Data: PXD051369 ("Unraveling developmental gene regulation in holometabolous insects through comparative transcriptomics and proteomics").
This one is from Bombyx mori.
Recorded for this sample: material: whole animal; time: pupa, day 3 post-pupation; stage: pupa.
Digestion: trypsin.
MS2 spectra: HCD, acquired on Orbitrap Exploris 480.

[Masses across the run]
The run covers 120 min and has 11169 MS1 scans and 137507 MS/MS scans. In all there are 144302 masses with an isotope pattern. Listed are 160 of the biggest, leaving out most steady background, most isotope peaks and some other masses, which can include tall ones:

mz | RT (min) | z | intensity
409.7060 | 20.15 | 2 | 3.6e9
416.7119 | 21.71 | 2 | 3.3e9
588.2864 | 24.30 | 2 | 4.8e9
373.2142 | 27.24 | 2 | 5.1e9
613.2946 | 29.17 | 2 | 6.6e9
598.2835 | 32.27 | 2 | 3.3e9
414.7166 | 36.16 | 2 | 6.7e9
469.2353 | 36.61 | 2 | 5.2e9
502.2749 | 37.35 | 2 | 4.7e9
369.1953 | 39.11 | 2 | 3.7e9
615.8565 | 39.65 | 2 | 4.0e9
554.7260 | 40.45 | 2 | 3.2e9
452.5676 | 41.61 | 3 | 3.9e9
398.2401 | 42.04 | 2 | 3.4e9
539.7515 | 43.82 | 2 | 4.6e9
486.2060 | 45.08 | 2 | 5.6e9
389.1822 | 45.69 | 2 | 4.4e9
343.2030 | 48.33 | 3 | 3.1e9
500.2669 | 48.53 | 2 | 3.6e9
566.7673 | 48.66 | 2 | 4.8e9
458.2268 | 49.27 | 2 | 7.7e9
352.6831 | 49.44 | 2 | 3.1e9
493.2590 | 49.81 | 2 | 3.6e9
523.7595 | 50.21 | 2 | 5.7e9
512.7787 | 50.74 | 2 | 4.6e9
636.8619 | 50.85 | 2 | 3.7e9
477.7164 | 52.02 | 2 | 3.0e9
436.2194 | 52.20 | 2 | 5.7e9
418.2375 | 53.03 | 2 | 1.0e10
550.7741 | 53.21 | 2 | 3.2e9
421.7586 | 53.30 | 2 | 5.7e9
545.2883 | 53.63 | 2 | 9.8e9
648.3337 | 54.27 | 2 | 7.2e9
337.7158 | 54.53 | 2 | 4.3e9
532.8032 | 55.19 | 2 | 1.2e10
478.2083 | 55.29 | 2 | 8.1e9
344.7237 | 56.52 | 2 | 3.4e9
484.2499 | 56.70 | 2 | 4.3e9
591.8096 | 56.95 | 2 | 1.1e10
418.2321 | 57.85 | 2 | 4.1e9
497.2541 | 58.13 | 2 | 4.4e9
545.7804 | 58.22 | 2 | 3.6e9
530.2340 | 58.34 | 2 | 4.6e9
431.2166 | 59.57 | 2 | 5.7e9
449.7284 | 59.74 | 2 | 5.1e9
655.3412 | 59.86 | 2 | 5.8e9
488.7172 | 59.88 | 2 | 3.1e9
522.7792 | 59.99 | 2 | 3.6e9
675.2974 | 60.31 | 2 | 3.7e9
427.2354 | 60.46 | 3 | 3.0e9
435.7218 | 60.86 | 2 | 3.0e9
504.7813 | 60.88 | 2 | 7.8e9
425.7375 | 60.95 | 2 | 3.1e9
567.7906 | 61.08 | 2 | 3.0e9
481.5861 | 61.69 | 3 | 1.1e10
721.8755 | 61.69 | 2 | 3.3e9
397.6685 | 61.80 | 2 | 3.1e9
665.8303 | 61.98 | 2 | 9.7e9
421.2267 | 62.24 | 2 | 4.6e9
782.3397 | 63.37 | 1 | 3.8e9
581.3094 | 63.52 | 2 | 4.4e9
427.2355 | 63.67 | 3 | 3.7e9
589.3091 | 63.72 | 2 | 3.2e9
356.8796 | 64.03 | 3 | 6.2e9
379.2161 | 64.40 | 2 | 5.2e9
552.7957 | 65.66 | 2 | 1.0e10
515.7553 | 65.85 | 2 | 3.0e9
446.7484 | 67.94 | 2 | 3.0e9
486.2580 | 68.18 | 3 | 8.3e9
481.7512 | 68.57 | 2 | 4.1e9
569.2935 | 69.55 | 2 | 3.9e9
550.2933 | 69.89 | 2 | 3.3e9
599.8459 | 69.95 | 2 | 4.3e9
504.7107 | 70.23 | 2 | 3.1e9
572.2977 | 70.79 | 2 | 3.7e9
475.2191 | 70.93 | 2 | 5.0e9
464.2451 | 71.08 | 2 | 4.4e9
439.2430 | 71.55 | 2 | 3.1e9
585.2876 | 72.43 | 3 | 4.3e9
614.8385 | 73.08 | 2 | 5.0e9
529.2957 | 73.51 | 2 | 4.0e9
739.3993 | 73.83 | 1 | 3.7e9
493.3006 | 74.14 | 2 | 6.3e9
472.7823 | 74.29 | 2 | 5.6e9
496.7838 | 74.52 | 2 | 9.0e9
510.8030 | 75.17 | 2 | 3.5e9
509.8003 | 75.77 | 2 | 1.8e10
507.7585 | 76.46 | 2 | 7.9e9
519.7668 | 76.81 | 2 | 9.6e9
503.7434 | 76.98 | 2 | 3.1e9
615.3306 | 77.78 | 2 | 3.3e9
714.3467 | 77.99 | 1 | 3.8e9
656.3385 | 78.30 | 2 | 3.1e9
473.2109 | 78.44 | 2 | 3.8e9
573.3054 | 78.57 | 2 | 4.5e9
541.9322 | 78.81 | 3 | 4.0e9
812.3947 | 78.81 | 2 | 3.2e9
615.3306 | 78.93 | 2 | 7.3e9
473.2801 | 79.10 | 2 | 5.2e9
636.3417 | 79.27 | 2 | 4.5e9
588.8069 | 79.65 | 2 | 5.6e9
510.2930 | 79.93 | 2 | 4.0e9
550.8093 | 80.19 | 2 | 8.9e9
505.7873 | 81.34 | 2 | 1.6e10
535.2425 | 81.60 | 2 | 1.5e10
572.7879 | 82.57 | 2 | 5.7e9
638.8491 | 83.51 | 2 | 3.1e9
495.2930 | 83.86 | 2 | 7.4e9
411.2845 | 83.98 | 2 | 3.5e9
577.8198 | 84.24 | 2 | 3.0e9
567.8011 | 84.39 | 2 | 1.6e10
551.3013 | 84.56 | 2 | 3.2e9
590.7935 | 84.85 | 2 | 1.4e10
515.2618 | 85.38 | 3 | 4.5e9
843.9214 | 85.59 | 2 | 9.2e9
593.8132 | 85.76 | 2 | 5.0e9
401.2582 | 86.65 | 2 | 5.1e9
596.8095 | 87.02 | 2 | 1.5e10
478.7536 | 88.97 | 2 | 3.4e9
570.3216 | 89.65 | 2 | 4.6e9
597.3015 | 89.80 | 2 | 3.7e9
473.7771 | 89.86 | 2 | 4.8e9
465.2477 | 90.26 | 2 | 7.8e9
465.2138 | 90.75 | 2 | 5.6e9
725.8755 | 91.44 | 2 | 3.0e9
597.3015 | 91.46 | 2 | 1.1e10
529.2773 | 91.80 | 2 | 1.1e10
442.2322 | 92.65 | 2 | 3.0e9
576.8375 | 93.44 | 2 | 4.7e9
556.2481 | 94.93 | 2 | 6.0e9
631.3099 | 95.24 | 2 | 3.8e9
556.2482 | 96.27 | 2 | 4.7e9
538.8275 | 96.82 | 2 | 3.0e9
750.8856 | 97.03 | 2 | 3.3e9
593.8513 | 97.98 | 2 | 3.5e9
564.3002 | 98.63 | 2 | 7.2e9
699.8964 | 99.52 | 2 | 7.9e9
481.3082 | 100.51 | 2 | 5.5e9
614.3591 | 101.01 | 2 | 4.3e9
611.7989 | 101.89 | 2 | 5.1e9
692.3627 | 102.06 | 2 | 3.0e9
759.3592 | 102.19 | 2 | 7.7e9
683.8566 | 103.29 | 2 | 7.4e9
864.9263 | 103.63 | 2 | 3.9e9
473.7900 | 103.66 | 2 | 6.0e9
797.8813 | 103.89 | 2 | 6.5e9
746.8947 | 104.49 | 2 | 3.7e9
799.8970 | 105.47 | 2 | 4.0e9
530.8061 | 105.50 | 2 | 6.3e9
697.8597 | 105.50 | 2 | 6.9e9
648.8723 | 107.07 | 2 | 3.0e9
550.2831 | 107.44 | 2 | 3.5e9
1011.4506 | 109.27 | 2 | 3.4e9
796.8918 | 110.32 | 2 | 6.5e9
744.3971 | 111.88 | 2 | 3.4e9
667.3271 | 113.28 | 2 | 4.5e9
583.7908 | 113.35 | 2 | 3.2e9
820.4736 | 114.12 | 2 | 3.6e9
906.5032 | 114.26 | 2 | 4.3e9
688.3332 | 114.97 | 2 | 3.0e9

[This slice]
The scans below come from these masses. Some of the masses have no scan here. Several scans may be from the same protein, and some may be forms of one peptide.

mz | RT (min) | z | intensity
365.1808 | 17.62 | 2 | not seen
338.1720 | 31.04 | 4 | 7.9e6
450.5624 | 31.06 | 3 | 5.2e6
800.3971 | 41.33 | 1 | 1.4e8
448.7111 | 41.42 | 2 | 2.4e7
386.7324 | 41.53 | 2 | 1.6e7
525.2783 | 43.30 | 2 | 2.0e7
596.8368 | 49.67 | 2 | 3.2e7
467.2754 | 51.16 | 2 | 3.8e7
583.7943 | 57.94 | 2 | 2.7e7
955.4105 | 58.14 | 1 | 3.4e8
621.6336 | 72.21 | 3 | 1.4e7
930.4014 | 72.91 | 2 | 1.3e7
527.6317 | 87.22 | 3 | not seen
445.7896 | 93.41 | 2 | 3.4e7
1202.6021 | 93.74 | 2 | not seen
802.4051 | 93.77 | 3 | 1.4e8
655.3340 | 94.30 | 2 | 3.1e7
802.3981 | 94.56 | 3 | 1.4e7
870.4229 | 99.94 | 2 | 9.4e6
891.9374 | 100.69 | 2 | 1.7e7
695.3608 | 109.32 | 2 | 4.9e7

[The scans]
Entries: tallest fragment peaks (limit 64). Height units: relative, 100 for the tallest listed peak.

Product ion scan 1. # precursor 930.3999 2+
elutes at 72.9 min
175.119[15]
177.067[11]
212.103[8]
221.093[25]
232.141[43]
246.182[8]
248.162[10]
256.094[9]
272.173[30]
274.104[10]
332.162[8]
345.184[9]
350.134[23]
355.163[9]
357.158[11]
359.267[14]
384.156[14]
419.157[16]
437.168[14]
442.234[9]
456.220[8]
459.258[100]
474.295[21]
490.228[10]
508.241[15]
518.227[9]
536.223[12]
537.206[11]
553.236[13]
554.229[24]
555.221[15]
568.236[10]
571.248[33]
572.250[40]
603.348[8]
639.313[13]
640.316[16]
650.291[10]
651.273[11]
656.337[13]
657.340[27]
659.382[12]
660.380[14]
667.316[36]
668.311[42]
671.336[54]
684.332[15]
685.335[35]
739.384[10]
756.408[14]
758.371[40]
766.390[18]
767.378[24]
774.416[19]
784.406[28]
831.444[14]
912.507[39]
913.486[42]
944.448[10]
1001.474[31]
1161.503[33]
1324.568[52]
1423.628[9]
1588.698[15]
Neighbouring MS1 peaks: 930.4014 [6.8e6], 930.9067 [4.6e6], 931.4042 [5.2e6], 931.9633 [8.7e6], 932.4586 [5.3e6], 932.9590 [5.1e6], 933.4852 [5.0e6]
Fragment ions: 248.16: y2 +TK; 459.26: y4 +PN; 671.34: y6 +PD; 758.37: y7 +S; 944.45: y8 +W; 1001.47: y9 +G; 1161.50: y10 +C[+57.0215]; 1324.57: y11 +Y; 1423.63: y12 +V; 221.09: b2 +YG; 350.13: b3 +E; 437.17: b4 +S; 442.23: y4-NH3; 572.25: y10-H2O++; 419.16: b4-H2O; 518.23: b5-H2O; 256.09: internal GES-H2O; 274.10: internal GES
Candidate peptides: {"YGESVYC[+57.0215]GWSPDPNTK": "very strong"}
From: SCP domain-containing protein (778478, A0A8R2GC33)

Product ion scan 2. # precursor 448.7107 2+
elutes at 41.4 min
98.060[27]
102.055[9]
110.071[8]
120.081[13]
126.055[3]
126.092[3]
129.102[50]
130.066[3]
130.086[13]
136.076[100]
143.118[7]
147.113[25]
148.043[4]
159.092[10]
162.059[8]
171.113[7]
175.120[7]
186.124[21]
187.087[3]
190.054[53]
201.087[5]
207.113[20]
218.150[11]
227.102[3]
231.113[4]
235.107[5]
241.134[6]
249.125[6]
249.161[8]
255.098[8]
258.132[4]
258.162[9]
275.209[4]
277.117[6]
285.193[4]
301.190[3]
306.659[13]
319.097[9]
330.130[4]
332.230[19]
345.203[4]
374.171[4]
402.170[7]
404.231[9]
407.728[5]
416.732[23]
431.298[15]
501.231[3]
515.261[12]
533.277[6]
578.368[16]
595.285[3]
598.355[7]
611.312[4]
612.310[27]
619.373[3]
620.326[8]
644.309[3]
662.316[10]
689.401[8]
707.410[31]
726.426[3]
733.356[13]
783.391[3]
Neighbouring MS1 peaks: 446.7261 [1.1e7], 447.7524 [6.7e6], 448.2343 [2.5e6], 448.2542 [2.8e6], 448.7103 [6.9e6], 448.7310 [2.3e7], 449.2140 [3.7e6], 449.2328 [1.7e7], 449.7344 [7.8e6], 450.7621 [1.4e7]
Fragment ions: 147.11: y1 +K; 218.15: y2 +A; 404.23: y3 +W; 533.28: y4 +E; 662.32: y5 +E; 733.36: y6 +A; 235.11: b2 +YA; 129.10: y1-H2O; 130.09: y1-NH3; 515.26: y4-H2O; 258.13: y4-H2O++; 644.31: y5-H2O; 207.11: a2; 330.13: internal AEE; 102.06: imm(E); 136.08: imm(Y); 159.09: imm(W)
Candidate peptides: {"YAEEWAK": "very strong"}
From: SCP domain-containing protein (778478, A0A8R2GC33)

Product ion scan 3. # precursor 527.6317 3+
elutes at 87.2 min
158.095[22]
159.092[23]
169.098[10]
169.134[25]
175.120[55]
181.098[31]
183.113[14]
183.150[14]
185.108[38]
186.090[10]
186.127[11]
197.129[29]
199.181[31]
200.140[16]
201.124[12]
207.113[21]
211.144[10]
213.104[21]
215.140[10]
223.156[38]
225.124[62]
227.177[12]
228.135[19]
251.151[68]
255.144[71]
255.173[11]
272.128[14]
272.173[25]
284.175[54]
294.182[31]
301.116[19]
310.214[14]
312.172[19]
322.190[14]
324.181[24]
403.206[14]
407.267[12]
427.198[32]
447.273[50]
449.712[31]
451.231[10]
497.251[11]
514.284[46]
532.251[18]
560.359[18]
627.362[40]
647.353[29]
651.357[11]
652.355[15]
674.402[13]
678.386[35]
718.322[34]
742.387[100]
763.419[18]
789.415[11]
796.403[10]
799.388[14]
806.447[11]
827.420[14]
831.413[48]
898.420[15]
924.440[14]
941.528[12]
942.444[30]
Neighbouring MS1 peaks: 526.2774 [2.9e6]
Fragment ions: 294.18: y2 +FK; 407.27: y3 +L; 678.39: y6 +GDV; 806.45: y7 +Q; 251.15: b2 +HL; 447.27: b4 +PV; 560.36: b5 +L; 674.40: b6 +N; 789.42: y7-NH3; 223.16: a2
Candidate peptides: {"HLPVLNTQGDVLFK": "very strong"}
From: Thrombospondin-like N-terminal domain-containing protein (A0A8R2DNN2)

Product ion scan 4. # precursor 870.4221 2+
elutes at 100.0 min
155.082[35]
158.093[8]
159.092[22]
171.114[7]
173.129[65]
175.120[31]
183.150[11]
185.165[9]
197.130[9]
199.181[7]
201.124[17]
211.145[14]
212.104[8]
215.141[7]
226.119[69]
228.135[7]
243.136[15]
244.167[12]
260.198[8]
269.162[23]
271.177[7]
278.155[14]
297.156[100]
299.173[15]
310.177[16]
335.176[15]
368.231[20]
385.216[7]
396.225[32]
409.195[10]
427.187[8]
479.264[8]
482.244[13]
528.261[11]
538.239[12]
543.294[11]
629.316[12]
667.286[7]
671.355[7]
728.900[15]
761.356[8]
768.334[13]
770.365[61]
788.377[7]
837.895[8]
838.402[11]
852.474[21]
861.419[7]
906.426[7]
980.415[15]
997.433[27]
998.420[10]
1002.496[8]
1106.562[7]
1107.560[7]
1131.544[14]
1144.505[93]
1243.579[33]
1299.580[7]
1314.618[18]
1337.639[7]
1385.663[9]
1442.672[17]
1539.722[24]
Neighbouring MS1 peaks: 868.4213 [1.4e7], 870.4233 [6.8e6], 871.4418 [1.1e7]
Fragment ions: 278.16: y2 +MK; 409.20: y3 +M; 538.24: y4 +E; 667.29: y5 +E; 768.33: y6 +T; 997.43: y8 +QT; 1144.51: y9 +F; 1243.58: y10 +V; 1314.62: y11 +A; 1385.66: y12 +A; 1442.67: y13 +G; 1539.72: y14 +P; 770.37: y14++; 201.12: b2 +TV; 980.42: y8-NH3; 761.36: y14-H2O++; 479.26: b6-H2O; 173.13: a2; 861.42: precursor-H2O++; 226.12: internal PGA; 297.16: internal PGAA; 299.17: internal GAAV; 396.23: internal PGAAV; 543.29: internal PGAAVF
Candidate peptides: {"TVPGAAVFQTTEEMMK": "very strong"}
From: Thrombospondin-like N-terminal domain-containing protein (A0A8R2DNN2)

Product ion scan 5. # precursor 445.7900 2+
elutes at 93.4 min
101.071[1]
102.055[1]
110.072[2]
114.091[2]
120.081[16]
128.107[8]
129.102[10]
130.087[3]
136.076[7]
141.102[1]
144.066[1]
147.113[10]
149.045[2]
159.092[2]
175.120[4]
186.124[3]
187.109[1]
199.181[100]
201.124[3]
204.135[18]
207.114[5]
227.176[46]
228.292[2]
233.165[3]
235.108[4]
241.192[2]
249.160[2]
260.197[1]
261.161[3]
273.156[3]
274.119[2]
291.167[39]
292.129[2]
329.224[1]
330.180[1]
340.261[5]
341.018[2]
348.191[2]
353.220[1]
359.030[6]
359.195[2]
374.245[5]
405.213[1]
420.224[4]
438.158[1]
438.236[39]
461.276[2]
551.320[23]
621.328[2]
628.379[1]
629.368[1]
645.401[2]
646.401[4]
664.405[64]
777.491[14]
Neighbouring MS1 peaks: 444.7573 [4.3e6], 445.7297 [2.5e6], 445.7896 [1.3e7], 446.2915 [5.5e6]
Fragment ions: 147.11: y1 +K; 204.14: y2 +G; 291.17: y3 +S; 438.24: y4 +F; 551.32: y5 +L; 664.41: y6 +L; 777.49: y7 +I; 227.18: b2 +II; 340.26: b3 +L; 129.10: y1-H2O; 130.09: y1-NH3; 186.12: y2-H2O; 187.11: y2-NH3; 273.16: y3-H2O; 420.22: y4-H2O; 199.18: a2; 207.11: internal FS-CO; 233.17: internal LF-CO; 235.11: internal FS; 261.16: internal LF; 274.12: internal FSG-H2O; 292.13: internal FSG; 330.18: internal LFS-H2O; 348.19: internal LFS; 374.25: internal LLF; 405.21: internal LFSG; 461.28: internal LLFS; 120.08: imm(F)
Candidate peptides: {"IILLFSGK": "very strong"}
From: Phosphomevalonate kinase (692835, A0A8R2GBA3)

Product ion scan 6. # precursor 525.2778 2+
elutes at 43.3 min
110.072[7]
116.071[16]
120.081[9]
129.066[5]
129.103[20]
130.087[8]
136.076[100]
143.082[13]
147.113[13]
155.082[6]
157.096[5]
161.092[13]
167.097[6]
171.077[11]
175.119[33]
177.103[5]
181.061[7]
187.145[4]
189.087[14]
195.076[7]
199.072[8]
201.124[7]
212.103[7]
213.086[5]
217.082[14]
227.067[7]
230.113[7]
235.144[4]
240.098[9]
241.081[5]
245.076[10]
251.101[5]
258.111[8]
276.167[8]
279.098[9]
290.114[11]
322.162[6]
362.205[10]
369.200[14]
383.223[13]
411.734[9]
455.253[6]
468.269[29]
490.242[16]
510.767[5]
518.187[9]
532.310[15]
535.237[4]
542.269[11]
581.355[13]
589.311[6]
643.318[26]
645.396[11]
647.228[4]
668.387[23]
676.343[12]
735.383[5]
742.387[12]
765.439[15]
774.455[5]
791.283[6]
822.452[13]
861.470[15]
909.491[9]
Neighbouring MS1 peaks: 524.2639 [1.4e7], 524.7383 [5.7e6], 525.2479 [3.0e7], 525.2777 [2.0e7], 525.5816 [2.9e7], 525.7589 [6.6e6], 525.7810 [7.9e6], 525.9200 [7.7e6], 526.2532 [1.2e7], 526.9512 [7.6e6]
Fragment ions: 147.11: y1 +K; 362.21: y4 +GSA; 532.31: y6 +GI; 645.40: y7 +L; 861.47: y9 +SE; 189.09: b2 +ST; 129.10: y1-H2O; 130.09: y1-NH3; 201.12: y2-NH3; 171.08: b2-H2O; 258.11: b3-H2O; 161.09: a2
Candidate peptides: {"STSELGIGSAK": "very strong"}
From: SCP domain-containing protein (778478, A0A8R2GC33)

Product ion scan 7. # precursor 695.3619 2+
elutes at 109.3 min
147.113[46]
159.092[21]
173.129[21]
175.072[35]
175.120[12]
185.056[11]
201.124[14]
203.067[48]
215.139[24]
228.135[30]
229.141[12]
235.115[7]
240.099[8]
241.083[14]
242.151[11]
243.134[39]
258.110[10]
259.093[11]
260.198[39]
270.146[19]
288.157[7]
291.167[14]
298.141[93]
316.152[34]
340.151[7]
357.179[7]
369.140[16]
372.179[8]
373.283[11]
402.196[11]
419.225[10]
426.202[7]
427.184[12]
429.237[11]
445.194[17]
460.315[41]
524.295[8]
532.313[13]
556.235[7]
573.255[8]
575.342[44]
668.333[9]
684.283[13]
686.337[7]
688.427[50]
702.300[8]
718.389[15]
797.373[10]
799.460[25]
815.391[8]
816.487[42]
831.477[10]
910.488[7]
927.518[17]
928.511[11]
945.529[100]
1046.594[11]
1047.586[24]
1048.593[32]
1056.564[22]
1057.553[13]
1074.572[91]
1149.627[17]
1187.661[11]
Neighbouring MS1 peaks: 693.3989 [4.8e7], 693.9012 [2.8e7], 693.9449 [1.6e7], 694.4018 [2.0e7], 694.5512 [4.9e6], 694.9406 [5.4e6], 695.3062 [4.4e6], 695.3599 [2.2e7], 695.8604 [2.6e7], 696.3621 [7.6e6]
Fragment ions: 147.11: y1 +K; 260.20: y2 +L; 373.28: y3 +I; 460.32: y4 +S; 575.34: y5 +D; 688.43: y6 +L; 816.49: y7 +Q; 945.53: y8 +E; 1074.57: y9 +E; 1187.66: y10 +L; 203.07: b2 +DS; 316.15: b3 +L; 445.19: b4 +E; 702.30: b6 +EQ; 799.46: y7-NH3; 927.52: y8-H2O; 928.51: y8-NH3; 1056.56: y9-H2O; 1057.55: y9-NH3; 185.06: b2-H2O; 298.14: b3-H2O; 427.18: b4-H2O; 684.28: b6-H2O; 797.37: b7-H2O; 175.07: a2; 288.16: a3; 173.13: internal SL-CO; 201.12: internal SL; 215.14: internal LE-CO; 240.10: internal EQ-H2O; 241.08: internal EE-H2O; 242.15: internal QL; 243.13: internal LE; 258.11: internal EQ; 259.09: internal EE; 357.18: internal QLD; 372.18: internal LEE; 429.24: internal LDSI
Candidate peptides: {"DSLEEQLDSILK": "very strong"}
From: Phosphomevalonate kinase (692835, A0A8R2GBA3)

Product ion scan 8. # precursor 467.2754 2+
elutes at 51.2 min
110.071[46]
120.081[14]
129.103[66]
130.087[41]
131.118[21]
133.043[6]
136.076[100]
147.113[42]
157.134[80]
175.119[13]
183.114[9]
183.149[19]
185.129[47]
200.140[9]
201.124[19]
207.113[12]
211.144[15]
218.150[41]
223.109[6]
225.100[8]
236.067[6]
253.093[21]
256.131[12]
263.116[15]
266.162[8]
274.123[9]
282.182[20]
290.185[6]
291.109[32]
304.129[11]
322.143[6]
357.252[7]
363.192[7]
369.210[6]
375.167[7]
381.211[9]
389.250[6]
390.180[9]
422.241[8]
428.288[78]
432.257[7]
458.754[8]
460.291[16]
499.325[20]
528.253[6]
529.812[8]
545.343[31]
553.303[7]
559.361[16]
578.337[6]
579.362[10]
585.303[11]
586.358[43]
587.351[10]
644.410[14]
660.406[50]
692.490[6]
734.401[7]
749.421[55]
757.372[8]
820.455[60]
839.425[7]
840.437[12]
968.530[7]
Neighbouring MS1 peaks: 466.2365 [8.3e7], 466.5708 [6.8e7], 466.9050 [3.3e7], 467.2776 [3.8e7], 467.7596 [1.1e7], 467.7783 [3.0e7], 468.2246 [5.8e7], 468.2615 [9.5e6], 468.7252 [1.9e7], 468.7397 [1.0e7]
Fragment ions: 147.11: y1 +K; 218.15: y2 +A; 428.29: y4 +PI; 499.33: y5 +A; 586.36: y6 +S; 749.42: y7 +Y; 820.46: y8 +A; 185.13: b2 +IA; 129.10: y1-H2O; 130.09: y1-NH3; 200.14: y2-H2O; 201.12: y2-NH3; 585.30: b6-H2O; 157.13: a2; 183.15: internal PI-CO; 211.14: internal PI; 256.13: internal SAP; 282.18: internal API; 304.13: internal AYS-H2O; 322.14: internal AYS; 136.08: imm(Y)
Candidate peptides: {"IAYSAPIAK": "very strong"}
From: Putative cuticle protein (BmorCPR75, C0H6R7)

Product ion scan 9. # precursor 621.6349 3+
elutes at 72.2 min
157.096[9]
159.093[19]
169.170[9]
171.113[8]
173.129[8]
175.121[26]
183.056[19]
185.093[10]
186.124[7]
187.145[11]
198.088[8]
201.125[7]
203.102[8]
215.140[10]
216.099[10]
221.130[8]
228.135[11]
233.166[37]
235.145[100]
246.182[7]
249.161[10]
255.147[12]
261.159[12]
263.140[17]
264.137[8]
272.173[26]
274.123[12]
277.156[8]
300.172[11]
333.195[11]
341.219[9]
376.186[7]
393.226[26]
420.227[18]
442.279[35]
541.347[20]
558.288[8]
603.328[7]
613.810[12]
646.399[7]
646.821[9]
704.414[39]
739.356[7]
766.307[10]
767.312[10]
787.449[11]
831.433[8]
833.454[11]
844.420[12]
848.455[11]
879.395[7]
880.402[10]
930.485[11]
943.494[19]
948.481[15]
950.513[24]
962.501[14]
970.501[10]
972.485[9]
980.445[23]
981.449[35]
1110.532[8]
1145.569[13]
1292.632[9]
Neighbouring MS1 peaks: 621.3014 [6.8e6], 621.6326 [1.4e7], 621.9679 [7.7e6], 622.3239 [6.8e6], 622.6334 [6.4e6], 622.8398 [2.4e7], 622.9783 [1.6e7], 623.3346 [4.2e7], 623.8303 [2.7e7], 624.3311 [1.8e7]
Fragment ions: none made
Candidate peptides: no confident match

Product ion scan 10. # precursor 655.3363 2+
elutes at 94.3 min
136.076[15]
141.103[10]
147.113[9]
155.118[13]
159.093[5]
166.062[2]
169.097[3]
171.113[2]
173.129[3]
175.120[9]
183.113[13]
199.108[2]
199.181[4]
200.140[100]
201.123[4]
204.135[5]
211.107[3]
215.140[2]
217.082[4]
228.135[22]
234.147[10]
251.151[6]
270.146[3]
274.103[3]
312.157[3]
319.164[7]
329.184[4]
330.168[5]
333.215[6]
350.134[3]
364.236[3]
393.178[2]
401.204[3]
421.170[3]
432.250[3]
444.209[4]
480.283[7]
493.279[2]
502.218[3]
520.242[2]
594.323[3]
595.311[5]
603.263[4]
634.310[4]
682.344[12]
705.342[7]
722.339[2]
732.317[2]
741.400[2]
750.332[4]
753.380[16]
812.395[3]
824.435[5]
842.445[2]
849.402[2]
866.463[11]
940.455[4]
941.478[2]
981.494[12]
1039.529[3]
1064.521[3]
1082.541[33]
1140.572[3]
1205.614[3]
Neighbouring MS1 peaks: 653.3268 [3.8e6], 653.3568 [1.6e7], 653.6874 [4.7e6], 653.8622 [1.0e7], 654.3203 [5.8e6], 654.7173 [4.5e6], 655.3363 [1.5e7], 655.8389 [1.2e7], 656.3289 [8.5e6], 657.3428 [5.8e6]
Fragment ions: 147.11: y1 +K; 234.15: y2 +S; 333.22: y3 +V; 480.28: y4 +F; 595.31: y5 +D; 682.34: y6 +S; 753.38: y7 +A; 866.46: y8 +L; 981.49: y9 +D; 1082.54: y10 +T; 228.14: b2 +NI; 329.18: b3 +T; 444.21: b4 +D; 1064.52: y10-H2O; 211.11: b2-NH3; 312.16: b3-NH3; 200.14: a2; 215.14: internal IT; 217.08: internal TD; 274.10: internal ASD; 330.17: internal ITD; 350.13: internal SDF; 401.20: internal TDLA
Candidate peptides: {"NITDLASDFVSK": "very strong"}
From: SCP domain-containing protein (778478, A0A8R2GC33)

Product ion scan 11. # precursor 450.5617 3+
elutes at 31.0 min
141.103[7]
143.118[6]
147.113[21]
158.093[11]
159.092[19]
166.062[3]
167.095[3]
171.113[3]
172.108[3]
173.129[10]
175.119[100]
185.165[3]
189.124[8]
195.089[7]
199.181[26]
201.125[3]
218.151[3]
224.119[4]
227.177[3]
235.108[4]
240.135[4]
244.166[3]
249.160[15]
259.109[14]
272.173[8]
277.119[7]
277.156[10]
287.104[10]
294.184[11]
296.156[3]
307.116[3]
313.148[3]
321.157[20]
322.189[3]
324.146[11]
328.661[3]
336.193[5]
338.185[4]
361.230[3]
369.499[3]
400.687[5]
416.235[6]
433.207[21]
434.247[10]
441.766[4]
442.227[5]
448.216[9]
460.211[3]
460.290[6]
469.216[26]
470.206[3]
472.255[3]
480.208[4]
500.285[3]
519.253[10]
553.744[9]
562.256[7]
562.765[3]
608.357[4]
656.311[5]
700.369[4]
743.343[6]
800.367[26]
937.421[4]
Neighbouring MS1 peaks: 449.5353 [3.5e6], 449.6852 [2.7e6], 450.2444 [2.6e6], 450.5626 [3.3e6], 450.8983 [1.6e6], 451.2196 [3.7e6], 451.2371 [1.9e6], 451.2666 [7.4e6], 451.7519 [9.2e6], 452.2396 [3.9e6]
Fragment ions: 175.12: y1 +R; 448.22: y4 +SGE; 519.25: y5 +A; 656.31: y6 +H; 328.66: y6++; 743.34: y7 +S; 800.37: y8 +G; 400.69: y8++; 937.42: y9 +H; 469.22: y9++; 313.15: y9+++; 562.26: y10++ +W; 227.18: b2 +LI; 158.09: y1-NH3; 460.21: y9-H2O++; 553.74: y10-NH3++; 199.18: a2; 167.10: internal HG-CO; 195.09: internal HG; 324.15: internal WH; 159.09: imm(W)
Candidate peptides: {"LIWHGSHASGER": "very strong"}
From: Thrombospondin-like N-terminal domain-containing protein (A0A8R2DNN2)

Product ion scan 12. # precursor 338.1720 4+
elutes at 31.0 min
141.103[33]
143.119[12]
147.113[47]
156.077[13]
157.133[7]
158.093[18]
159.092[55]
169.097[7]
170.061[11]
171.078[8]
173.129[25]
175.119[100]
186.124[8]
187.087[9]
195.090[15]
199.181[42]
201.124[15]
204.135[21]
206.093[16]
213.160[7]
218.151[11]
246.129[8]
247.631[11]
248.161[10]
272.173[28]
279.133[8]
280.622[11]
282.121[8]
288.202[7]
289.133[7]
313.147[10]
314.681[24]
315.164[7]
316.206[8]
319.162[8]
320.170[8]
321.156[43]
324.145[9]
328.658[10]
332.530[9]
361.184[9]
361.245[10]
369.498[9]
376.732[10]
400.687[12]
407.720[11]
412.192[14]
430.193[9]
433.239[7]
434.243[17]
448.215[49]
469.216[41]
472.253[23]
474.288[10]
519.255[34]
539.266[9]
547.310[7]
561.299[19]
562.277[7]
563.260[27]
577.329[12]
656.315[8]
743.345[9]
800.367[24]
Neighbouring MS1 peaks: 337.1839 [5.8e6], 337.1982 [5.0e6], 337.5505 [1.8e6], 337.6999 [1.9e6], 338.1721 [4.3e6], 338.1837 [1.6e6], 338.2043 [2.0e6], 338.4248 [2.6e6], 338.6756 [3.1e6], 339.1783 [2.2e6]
Same neutral mass as scan 11, in a different charge state and at about the same time. The peaks in common include scan 11's y5, y6, y6++, y7, y8, y8++, y9++ and y9+++.
Fragment ions: 175.12: y1 +R; 361.18: y3 +GE; 448.22: y4 +S; 519.26: y5 +A; 656.32: y6 +H; 328.66: y6++; 743.35: y7 +S; 800.37: y8 +G; 400.69: y8++; 469.22: y9++ +H; 313.15: y9+++; 158.09: y1-NH3; 199.18: a2; 282.12: internal HGS; 159.09: imm(W)
Candidate peptides: {"LIWHGSHASGER": "strong"}
From: Thrombospondin-like N-terminal domain-containing protein (A0A8R2DNN2)

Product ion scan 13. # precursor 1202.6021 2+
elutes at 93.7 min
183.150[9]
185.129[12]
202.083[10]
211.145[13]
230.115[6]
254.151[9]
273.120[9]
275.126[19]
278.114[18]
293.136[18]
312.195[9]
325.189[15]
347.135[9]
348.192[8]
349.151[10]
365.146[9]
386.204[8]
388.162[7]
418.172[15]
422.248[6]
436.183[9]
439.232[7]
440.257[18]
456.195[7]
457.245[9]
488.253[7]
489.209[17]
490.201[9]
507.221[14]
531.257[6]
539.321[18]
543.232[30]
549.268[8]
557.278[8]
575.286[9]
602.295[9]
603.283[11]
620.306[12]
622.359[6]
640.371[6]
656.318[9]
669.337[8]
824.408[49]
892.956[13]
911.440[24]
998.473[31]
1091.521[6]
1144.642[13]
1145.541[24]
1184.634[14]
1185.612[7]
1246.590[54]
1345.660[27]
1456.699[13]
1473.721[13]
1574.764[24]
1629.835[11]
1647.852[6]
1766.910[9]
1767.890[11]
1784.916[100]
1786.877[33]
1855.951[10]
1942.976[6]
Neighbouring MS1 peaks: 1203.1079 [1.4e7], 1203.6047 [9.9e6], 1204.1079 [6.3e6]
Fragment ions: 293.14: y2 +HH; 543.23: y4 +SY; 656.32: y5 +I; 824.41: y7 +PA; 911.44: y8 +S; 998.47: y9 +S; 1145.54: y10 +F; 1246.59: y11 +T; 1345.66: y12 +V; 1473.72: y13 +Q; 1574.76: y14 +T; 1784.92: y16 +PL; 892.96: y16++; 1855.95: y17 +A; 1942.98: y18 +S; 185.13: b2 +IA; 348.19: b3 +Y; 549.27: b5 +NS; 620.31: b6 +A; 275.13: y2-H2O; 1456.70: y13-NH3; 1767.89: y16-NH3; 531.26: b5-H2O; 602.30: b6-H2O; 603.28: b6-NH3; 183.15: internal PL-CO; 202.08: internal NS; 211.15: internal PL; 230.12: internal TQ; 273.12: internal NSA; 278.11: internal YN; 312.20: internal PLT; 347.14: internal YNS-H2O; 349.15: internal AYN; 365.15: internal YNS; 388.16: internal SYH; 436.18: internal AYNS; 539.32: internal PLTQV; 640.37: internal PLTQVT; 669.34: internal PAISYH
Candidate peptides: {"IAYNSAPLTQVTFSSPAISYHH": "very strong"}
From: Putative cuticle protein (BmorCPR75, C0H6R7)

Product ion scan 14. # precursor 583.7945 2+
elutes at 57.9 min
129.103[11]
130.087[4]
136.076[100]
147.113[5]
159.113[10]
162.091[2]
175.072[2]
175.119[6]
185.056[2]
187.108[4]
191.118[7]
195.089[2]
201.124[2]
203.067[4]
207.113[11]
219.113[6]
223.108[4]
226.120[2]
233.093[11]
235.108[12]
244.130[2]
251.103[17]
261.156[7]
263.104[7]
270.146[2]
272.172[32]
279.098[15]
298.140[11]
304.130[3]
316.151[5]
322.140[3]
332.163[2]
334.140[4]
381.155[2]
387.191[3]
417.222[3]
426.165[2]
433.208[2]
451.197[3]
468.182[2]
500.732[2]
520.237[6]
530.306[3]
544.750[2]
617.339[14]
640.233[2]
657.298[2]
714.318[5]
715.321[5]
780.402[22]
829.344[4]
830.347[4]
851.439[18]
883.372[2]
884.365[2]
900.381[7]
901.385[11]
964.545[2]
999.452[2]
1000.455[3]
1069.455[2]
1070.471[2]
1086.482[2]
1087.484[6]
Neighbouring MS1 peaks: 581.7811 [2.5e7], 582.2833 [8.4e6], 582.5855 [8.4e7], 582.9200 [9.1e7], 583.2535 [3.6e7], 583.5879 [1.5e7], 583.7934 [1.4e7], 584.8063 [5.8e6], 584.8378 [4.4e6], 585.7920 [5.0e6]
Fragment ions: 175.12: y1 +R; 417.22: y3 +NQ; 530.31: y4 +L; 617.34: y5 +S; 780.40: y6 +Y; 851.44: y7 +A; 203.07: b2 +DS; 316.15: b3 +L; 387.19: b4 +A; 185.06: b2-H2O; 298.14: b3-H2O; 175.07: a2; 201.12: internal SL; 207.11: internal AY-CO; 223.11: internal YS-CO; 233.09: internal YS-H2O; 235.11: internal AY; 251.10: internal YS; 304.13: internal AYS-H2O; 322.14: internal AYS; 136.08: imm(Y)
Candidate peptides: {"DSLAYSLNQR": "very strong"}
From: SCP domain-containing protein (778478, A0A8R2GC33)
Likely also present: YDFAYSVADGHSGDNK, charge 3, m/z 582.59; its peaks: 147.11: y1; 261.16: y2; 279.10: b2; 426.17: b3; 433.21: y4; 520.24: y5; 657.30: y6; 714.32: y7; 829.34: y8; 900.38: y9; 999.45: y10; 1086.48: y11

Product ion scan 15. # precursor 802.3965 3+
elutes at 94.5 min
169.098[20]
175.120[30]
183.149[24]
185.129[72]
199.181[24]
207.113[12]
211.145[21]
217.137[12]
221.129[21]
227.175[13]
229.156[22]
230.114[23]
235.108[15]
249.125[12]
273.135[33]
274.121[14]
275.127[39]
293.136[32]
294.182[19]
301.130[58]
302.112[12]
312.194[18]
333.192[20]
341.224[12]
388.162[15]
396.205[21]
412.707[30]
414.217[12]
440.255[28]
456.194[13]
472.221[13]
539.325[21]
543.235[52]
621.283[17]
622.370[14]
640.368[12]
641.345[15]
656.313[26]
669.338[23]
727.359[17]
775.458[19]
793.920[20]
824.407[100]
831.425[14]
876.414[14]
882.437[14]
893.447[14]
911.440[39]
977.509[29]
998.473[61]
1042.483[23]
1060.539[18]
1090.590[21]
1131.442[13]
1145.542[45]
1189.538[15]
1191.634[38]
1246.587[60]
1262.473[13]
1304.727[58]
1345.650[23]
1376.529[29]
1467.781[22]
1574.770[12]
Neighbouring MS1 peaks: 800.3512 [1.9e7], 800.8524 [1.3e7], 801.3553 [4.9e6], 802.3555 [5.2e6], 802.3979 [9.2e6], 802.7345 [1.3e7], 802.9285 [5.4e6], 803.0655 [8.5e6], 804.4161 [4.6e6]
Against scan 13, this peptide measures about 0.98 Da heavier. Recurring here: that scan's y5, y7, y8, y9, y10, y11, y12 and y14. Moved by the same mass: that scan's b6 to 621.28.
Fragment ions: 293.14: y2 +HH; 456.19: y3 +Y; 543.24: y4 +S; 656.31: y5 +I; 727.36: y6 +A; 824.41: y7 +P; 412.71: y7++; 911.44: y8 +S; 998.47: y9 +S; 1145.54: y10 +F; 1246.59: y11 +T; 1345.65: y12 +V; 1574.77: y14 +TQ; 185.13: b2 +IA; 621.28: b6; 831.43: b8 +PL; 1060.54: b10 +TQ; 275.13: y2-H2O; 294.18: internal PLT-H2O; 312.19: internal PLT; 388.16: internal SYH; 640.37: internal PLTQVT; 669.34: internal PAISYH
Candidate peptides: {"IAYN[+0.9840]SAPLTQVTFSSPAISYHH": "strong"}
From: Putative cuticle protein (BmorCPR75, C0H6R7)

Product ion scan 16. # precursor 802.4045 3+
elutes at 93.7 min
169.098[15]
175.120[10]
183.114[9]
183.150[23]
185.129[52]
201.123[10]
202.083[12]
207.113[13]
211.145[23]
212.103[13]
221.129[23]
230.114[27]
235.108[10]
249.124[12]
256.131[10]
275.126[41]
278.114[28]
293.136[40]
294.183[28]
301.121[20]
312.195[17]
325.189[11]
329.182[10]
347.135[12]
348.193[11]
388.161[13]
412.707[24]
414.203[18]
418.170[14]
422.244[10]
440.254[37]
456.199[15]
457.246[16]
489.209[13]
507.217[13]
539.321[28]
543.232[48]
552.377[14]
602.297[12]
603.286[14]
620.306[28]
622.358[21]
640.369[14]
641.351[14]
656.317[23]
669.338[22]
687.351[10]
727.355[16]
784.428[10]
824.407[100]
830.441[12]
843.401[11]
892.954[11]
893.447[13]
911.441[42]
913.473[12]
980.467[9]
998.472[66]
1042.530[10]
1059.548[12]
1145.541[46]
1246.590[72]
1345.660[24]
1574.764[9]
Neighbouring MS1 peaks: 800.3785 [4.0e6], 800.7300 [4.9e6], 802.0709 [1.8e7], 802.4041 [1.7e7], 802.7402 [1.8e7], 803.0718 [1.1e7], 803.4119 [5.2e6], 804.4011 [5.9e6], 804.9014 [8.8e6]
Fragment ions: 293.14: y2 +HH; 456.20: y3 +Y; 543.23: y4 +S; 656.32: y5 +I; 727.36: y6 +A; 824.41: y7 +P; 412.71: y7++; 911.44: y8 +S; 998.47: y9 +S; 1145.54: y10 +F; 1246.59: y11 +T; 1345.66: y12 +V; 1574.76: y14 +TQ; 892.95: y16++ +PL; 185.13: b2 +IA; 348.19: b3 +Y; 620.31: b6 +NSA; 830.44: b8 +PL; 1059.55: b10 +TQ; 275.13: y2-H2O; 980.47: y9-H2O; 602.30: b6-H2O; 913.47: b9-H2O; 1042.53: b10-NH3; 169.10: internal AP; 183.11: internal VT-H2O; 183.15: internal PL-CO; 201.12: internal VT; 202.08: internal NS; 207.11: internal AY-CO; 211.15: internal PL; 212.10: internal TQ-H2O; 221.13: internal TF-CO; 230.11: internal TQ; 235.11: internal AY; 249.12: internal TF; 256.13: internal SAP; 278.11: internal YN; 294.18: internal PLT-H2O; 312.20: internal PLT; 329.18: internal TQV; 388.16: internal SYH; 440.25: internal PLTQ; 539.32: internal PLTQV; 640.37: internal PLTQVT; 669.34: internal PAISYH
Candidate peptides: {"IAYNSAPLTQVTFSSPAISYHH picked at isotope +1": "very strong"}
From: Putative cuticle protein (BmorCPR75, C0H6R7)

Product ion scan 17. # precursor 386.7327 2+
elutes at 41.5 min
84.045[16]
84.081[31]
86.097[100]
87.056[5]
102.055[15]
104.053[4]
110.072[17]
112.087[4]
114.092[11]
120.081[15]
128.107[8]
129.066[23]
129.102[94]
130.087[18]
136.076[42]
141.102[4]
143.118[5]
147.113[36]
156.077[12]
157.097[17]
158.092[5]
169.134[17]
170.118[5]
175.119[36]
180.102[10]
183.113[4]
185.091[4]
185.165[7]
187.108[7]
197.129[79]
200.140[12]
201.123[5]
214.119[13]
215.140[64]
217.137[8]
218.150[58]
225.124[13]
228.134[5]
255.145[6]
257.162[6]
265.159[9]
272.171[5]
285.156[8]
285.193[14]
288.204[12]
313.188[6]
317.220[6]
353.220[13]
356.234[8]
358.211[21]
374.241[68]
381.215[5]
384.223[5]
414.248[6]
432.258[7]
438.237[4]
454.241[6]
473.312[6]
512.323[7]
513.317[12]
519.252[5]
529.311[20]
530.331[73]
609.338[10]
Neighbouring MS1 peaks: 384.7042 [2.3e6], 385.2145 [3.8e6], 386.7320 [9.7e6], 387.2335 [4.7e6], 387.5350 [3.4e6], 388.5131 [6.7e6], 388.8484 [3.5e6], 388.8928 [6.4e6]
Fragment ions: 147.11: y1 +K; 218.15: y2 +A; 317.22: y3 +V; 374.24: y4 +G; 473.31: y5 +V; 530.33: y6 +G; 129.10: y1-H2O; 130.09: y1-NH3; 200.14: y2-H2O; 201.12: y2-NH3; 225.12: b2-H2O; 381.22: b4-H2O; 438.24: b5-H2O; 102.06: a1; 215.14: a2; 157.10: internal GV; 214.12: internal GVG; 228.13: internal GVA; 313.19: internal GVGV; 84.05: imm(E-H2O); 84.08: imm(K-NH3); 86.10: imm(L/I)
Candidate peptides: {"EIGVGVAK": "very strong"}
From: SCP domain-containing protein (778478, A0A8R2GC33)

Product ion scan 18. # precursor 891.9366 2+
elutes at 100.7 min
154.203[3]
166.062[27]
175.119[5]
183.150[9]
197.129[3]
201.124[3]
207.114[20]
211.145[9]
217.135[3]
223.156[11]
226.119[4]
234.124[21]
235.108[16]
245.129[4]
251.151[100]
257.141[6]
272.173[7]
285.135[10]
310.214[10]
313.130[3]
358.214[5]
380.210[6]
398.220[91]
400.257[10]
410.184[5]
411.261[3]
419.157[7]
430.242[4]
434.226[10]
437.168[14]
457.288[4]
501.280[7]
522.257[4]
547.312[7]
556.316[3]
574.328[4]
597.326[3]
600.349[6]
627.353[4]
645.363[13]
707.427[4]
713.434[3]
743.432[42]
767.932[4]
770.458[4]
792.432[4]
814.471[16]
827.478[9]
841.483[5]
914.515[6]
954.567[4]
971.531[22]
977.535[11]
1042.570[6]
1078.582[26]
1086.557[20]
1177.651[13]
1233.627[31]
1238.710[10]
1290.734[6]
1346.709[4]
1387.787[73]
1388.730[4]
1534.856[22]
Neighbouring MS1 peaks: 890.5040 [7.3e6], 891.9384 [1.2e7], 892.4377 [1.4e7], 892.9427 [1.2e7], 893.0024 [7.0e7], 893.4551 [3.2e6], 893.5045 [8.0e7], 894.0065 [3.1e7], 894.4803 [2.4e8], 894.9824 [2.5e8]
Fragment ions: 175.12: y1 +R; 272.17: y2 +P; 430.24: y4 +GT; 501.28: y5 +A; 600.35: y6 +V; 713.43: y7 +I; 770.46: y8 +G; 827.48: y9 +G; 914.52: y10 +S; 971.53: y11 +G; 1086.56: y12 +D; 1233.63: y13 +F; 1346.71: y14 +I; 235.11: b2 +SF; 437.17: b4 +SD; 419.16: b4-H2O; 207.11: a2
Candidate peptides: {"SFSDIFDGSGGIVAGTPR": "very strong"}
From: Thrombospondin-like N-terminal domain-containing protein (A0A8R2DNN2)

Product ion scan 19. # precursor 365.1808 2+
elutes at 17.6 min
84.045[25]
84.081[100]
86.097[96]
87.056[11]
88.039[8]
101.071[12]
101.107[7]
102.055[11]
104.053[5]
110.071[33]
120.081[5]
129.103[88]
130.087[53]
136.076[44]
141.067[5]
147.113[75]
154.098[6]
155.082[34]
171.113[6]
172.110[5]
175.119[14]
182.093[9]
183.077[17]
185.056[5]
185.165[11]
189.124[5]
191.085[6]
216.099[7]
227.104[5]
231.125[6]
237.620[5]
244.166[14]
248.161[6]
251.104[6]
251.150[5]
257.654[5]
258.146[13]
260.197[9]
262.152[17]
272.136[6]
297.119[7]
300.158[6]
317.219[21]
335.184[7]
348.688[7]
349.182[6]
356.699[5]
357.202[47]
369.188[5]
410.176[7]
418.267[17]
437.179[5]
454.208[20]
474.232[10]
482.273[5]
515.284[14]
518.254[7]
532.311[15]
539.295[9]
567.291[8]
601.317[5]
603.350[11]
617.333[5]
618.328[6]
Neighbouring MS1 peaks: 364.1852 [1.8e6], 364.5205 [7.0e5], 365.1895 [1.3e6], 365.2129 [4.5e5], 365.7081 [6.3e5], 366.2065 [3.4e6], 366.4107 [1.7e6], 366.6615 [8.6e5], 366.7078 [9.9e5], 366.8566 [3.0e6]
Fragment ions: 147.11: y1 +K; 454.21: b5; 129.10: y1-H2O; 130.09: y1-NH3; 258.15: y2-H2O; 141.07: b2-H2O; 84.05: imm(E-H2O); 84.08: imm(K-NH3); 101.11: imm(K); 102.06: imm(E); 110.07: imm(H)
Candidate peptides: {"TGHASEK": "very weak"}
From: Uncharacterized protein (A0A8R1WME9), if the peptide is right

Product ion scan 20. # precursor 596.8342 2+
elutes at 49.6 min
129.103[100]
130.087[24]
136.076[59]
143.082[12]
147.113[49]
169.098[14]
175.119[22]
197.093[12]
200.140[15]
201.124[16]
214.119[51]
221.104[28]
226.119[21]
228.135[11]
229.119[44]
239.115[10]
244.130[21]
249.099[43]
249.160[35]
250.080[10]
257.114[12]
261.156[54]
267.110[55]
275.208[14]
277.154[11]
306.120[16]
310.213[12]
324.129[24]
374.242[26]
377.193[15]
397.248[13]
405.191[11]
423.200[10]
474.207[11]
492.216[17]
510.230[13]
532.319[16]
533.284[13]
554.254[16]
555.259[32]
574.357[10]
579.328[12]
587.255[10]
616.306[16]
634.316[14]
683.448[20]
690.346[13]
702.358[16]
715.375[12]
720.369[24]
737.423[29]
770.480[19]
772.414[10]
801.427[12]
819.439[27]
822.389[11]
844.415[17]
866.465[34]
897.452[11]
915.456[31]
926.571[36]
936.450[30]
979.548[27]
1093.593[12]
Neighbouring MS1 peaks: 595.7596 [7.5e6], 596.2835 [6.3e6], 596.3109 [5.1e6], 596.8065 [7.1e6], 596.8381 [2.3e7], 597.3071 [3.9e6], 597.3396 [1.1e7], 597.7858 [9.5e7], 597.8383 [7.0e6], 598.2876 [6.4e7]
Fragment ions: 147.11: y1 +K; 261.16: y2 +N; 374.24: y3 +I; 683.45: y6 +PLV; 770.48: y7 +S; 926.57: y9 +GV; 532.32: y10++ +H; 267.11: b2 +EH; 324.13: b3 +G; 423.20: b4 +V; 510.23: b5 +S; 720.37: b7 +PL; 819.44: b8 +V; 129.10: y1-H2O; 130.09: y1-NH3; 244.13: y2-NH3; 249.10: b2-H2O; 306.12: b3-H2O; 405.19: b4-H2O; 702.36: b7-H2O; 801.43: b8-H2O; 239.12: a2; 310.21: internal PLV; 397.25: internal VSPL
Candidate peptides: {"EHGVSPLVINK": "strong"}
From: SCP domain-containing protein (778478, A0A8R2GC33)

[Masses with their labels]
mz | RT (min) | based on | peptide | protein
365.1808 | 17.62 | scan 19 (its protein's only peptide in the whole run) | TGHASEK (only a guess) | Uncharacterized protein (A0A8R1WME9), if the peptide is right (rests on one peptide)
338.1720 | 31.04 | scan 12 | LIWHGSHASGER | Thrombospondin-like N-terminal domain-containing protein (A0A8R2DNN2)
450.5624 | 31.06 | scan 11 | LIWHGSHASGER | Thrombospondin-like N-terminal domain-containing protein (A0A8R2DNN2)
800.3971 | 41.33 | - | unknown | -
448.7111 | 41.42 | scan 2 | YAEEWAK | SCP domain-containing protein (A0A8R2GC33)
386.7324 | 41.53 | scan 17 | EIGVGVAK | SCP domain-containing protein (A0A8R2GC33)
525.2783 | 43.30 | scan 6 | STSELGIGSAK | SCP domain-containing protein (A0A8R2GC33)
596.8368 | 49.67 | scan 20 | EHGVSPLVINK | SCP domain-containing protein (A0A8R2GC33)
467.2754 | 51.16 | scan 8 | IAYSAPIAK | BmorCPR75
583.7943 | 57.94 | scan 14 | DSLAYSLNQR | SCP domain-containing protein (A0A8R2GC33)
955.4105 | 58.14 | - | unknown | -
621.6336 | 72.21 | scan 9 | unknown | -
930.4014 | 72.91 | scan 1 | YGESVYC[+57.0215]GWSPDPNTK | SCP domain-containing protein (A0A8R2GC33)
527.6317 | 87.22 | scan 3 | HLPVLNTQGDVLFK | Thrombospondin-like N-terminal domain-containing protein (A0A8R2DNN2)
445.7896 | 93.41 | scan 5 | IILLFSGK | Phosphomevalonate kinase (A0A8R2GBA3)
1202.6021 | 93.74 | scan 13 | IAYNSAPLTQVTFSSPAISYHH | BmorCPR75
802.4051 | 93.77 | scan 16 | IAYNSAPLTQVTFSSPAISYHH picked at isotope +1 | BmorCPR75
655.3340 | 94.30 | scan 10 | NITDLASDFVSK | SCP domain-containing protein (A0A8R2GC33)
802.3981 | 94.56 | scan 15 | IAYN[+0.9840]SAPLTQVTFSSPAISYHH | BmorCPR75
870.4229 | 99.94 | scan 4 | TVPGAAVFQTTEEMMK | Thrombospondin-like N-terminal domain-containing protein (A0A8R2DNN2)
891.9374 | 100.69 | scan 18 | SFSDIFDGSGGIVAGTPR | Thrombospondin-like N-terminal domain-containing protein (A0A8R2DNN2)
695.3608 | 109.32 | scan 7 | DSLEEQLDSILK | Phosphomevalonate kinase (A0A8R2GBA3)

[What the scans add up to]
- Scans 1, 2, 6, 10, 14, 17 and 20: 7 peptides of SCP domain-containing protein (778478, A0A8R2GC33). These scans cover residues 38-48, 65-90, 128-138, 216-227, 267-273 and 345-352 of its 383 residues.
- Scans 3, 4, 11, 12 and 18: 4 peptides of Thrombospondin-like N-terminal domain-containing protein (A0A8R2DNN2). These scans cover residues 886-901, 1036-1067 and 1086-1097 of its 1191 residues.
- Scans 5 and 7: 2 peptides of Phosphomevalonate kinase (692835, A0A8R2GBA3). These scans cover residues 17-24 and 182-193 of its 198 residues.
- Scans 8, 13, 15 and 16: 2 peptides of Putative cuticle protein (BmorCPR75, C0H6R7). These scans cover residues 134-142 and 152-173 of its 173 residues.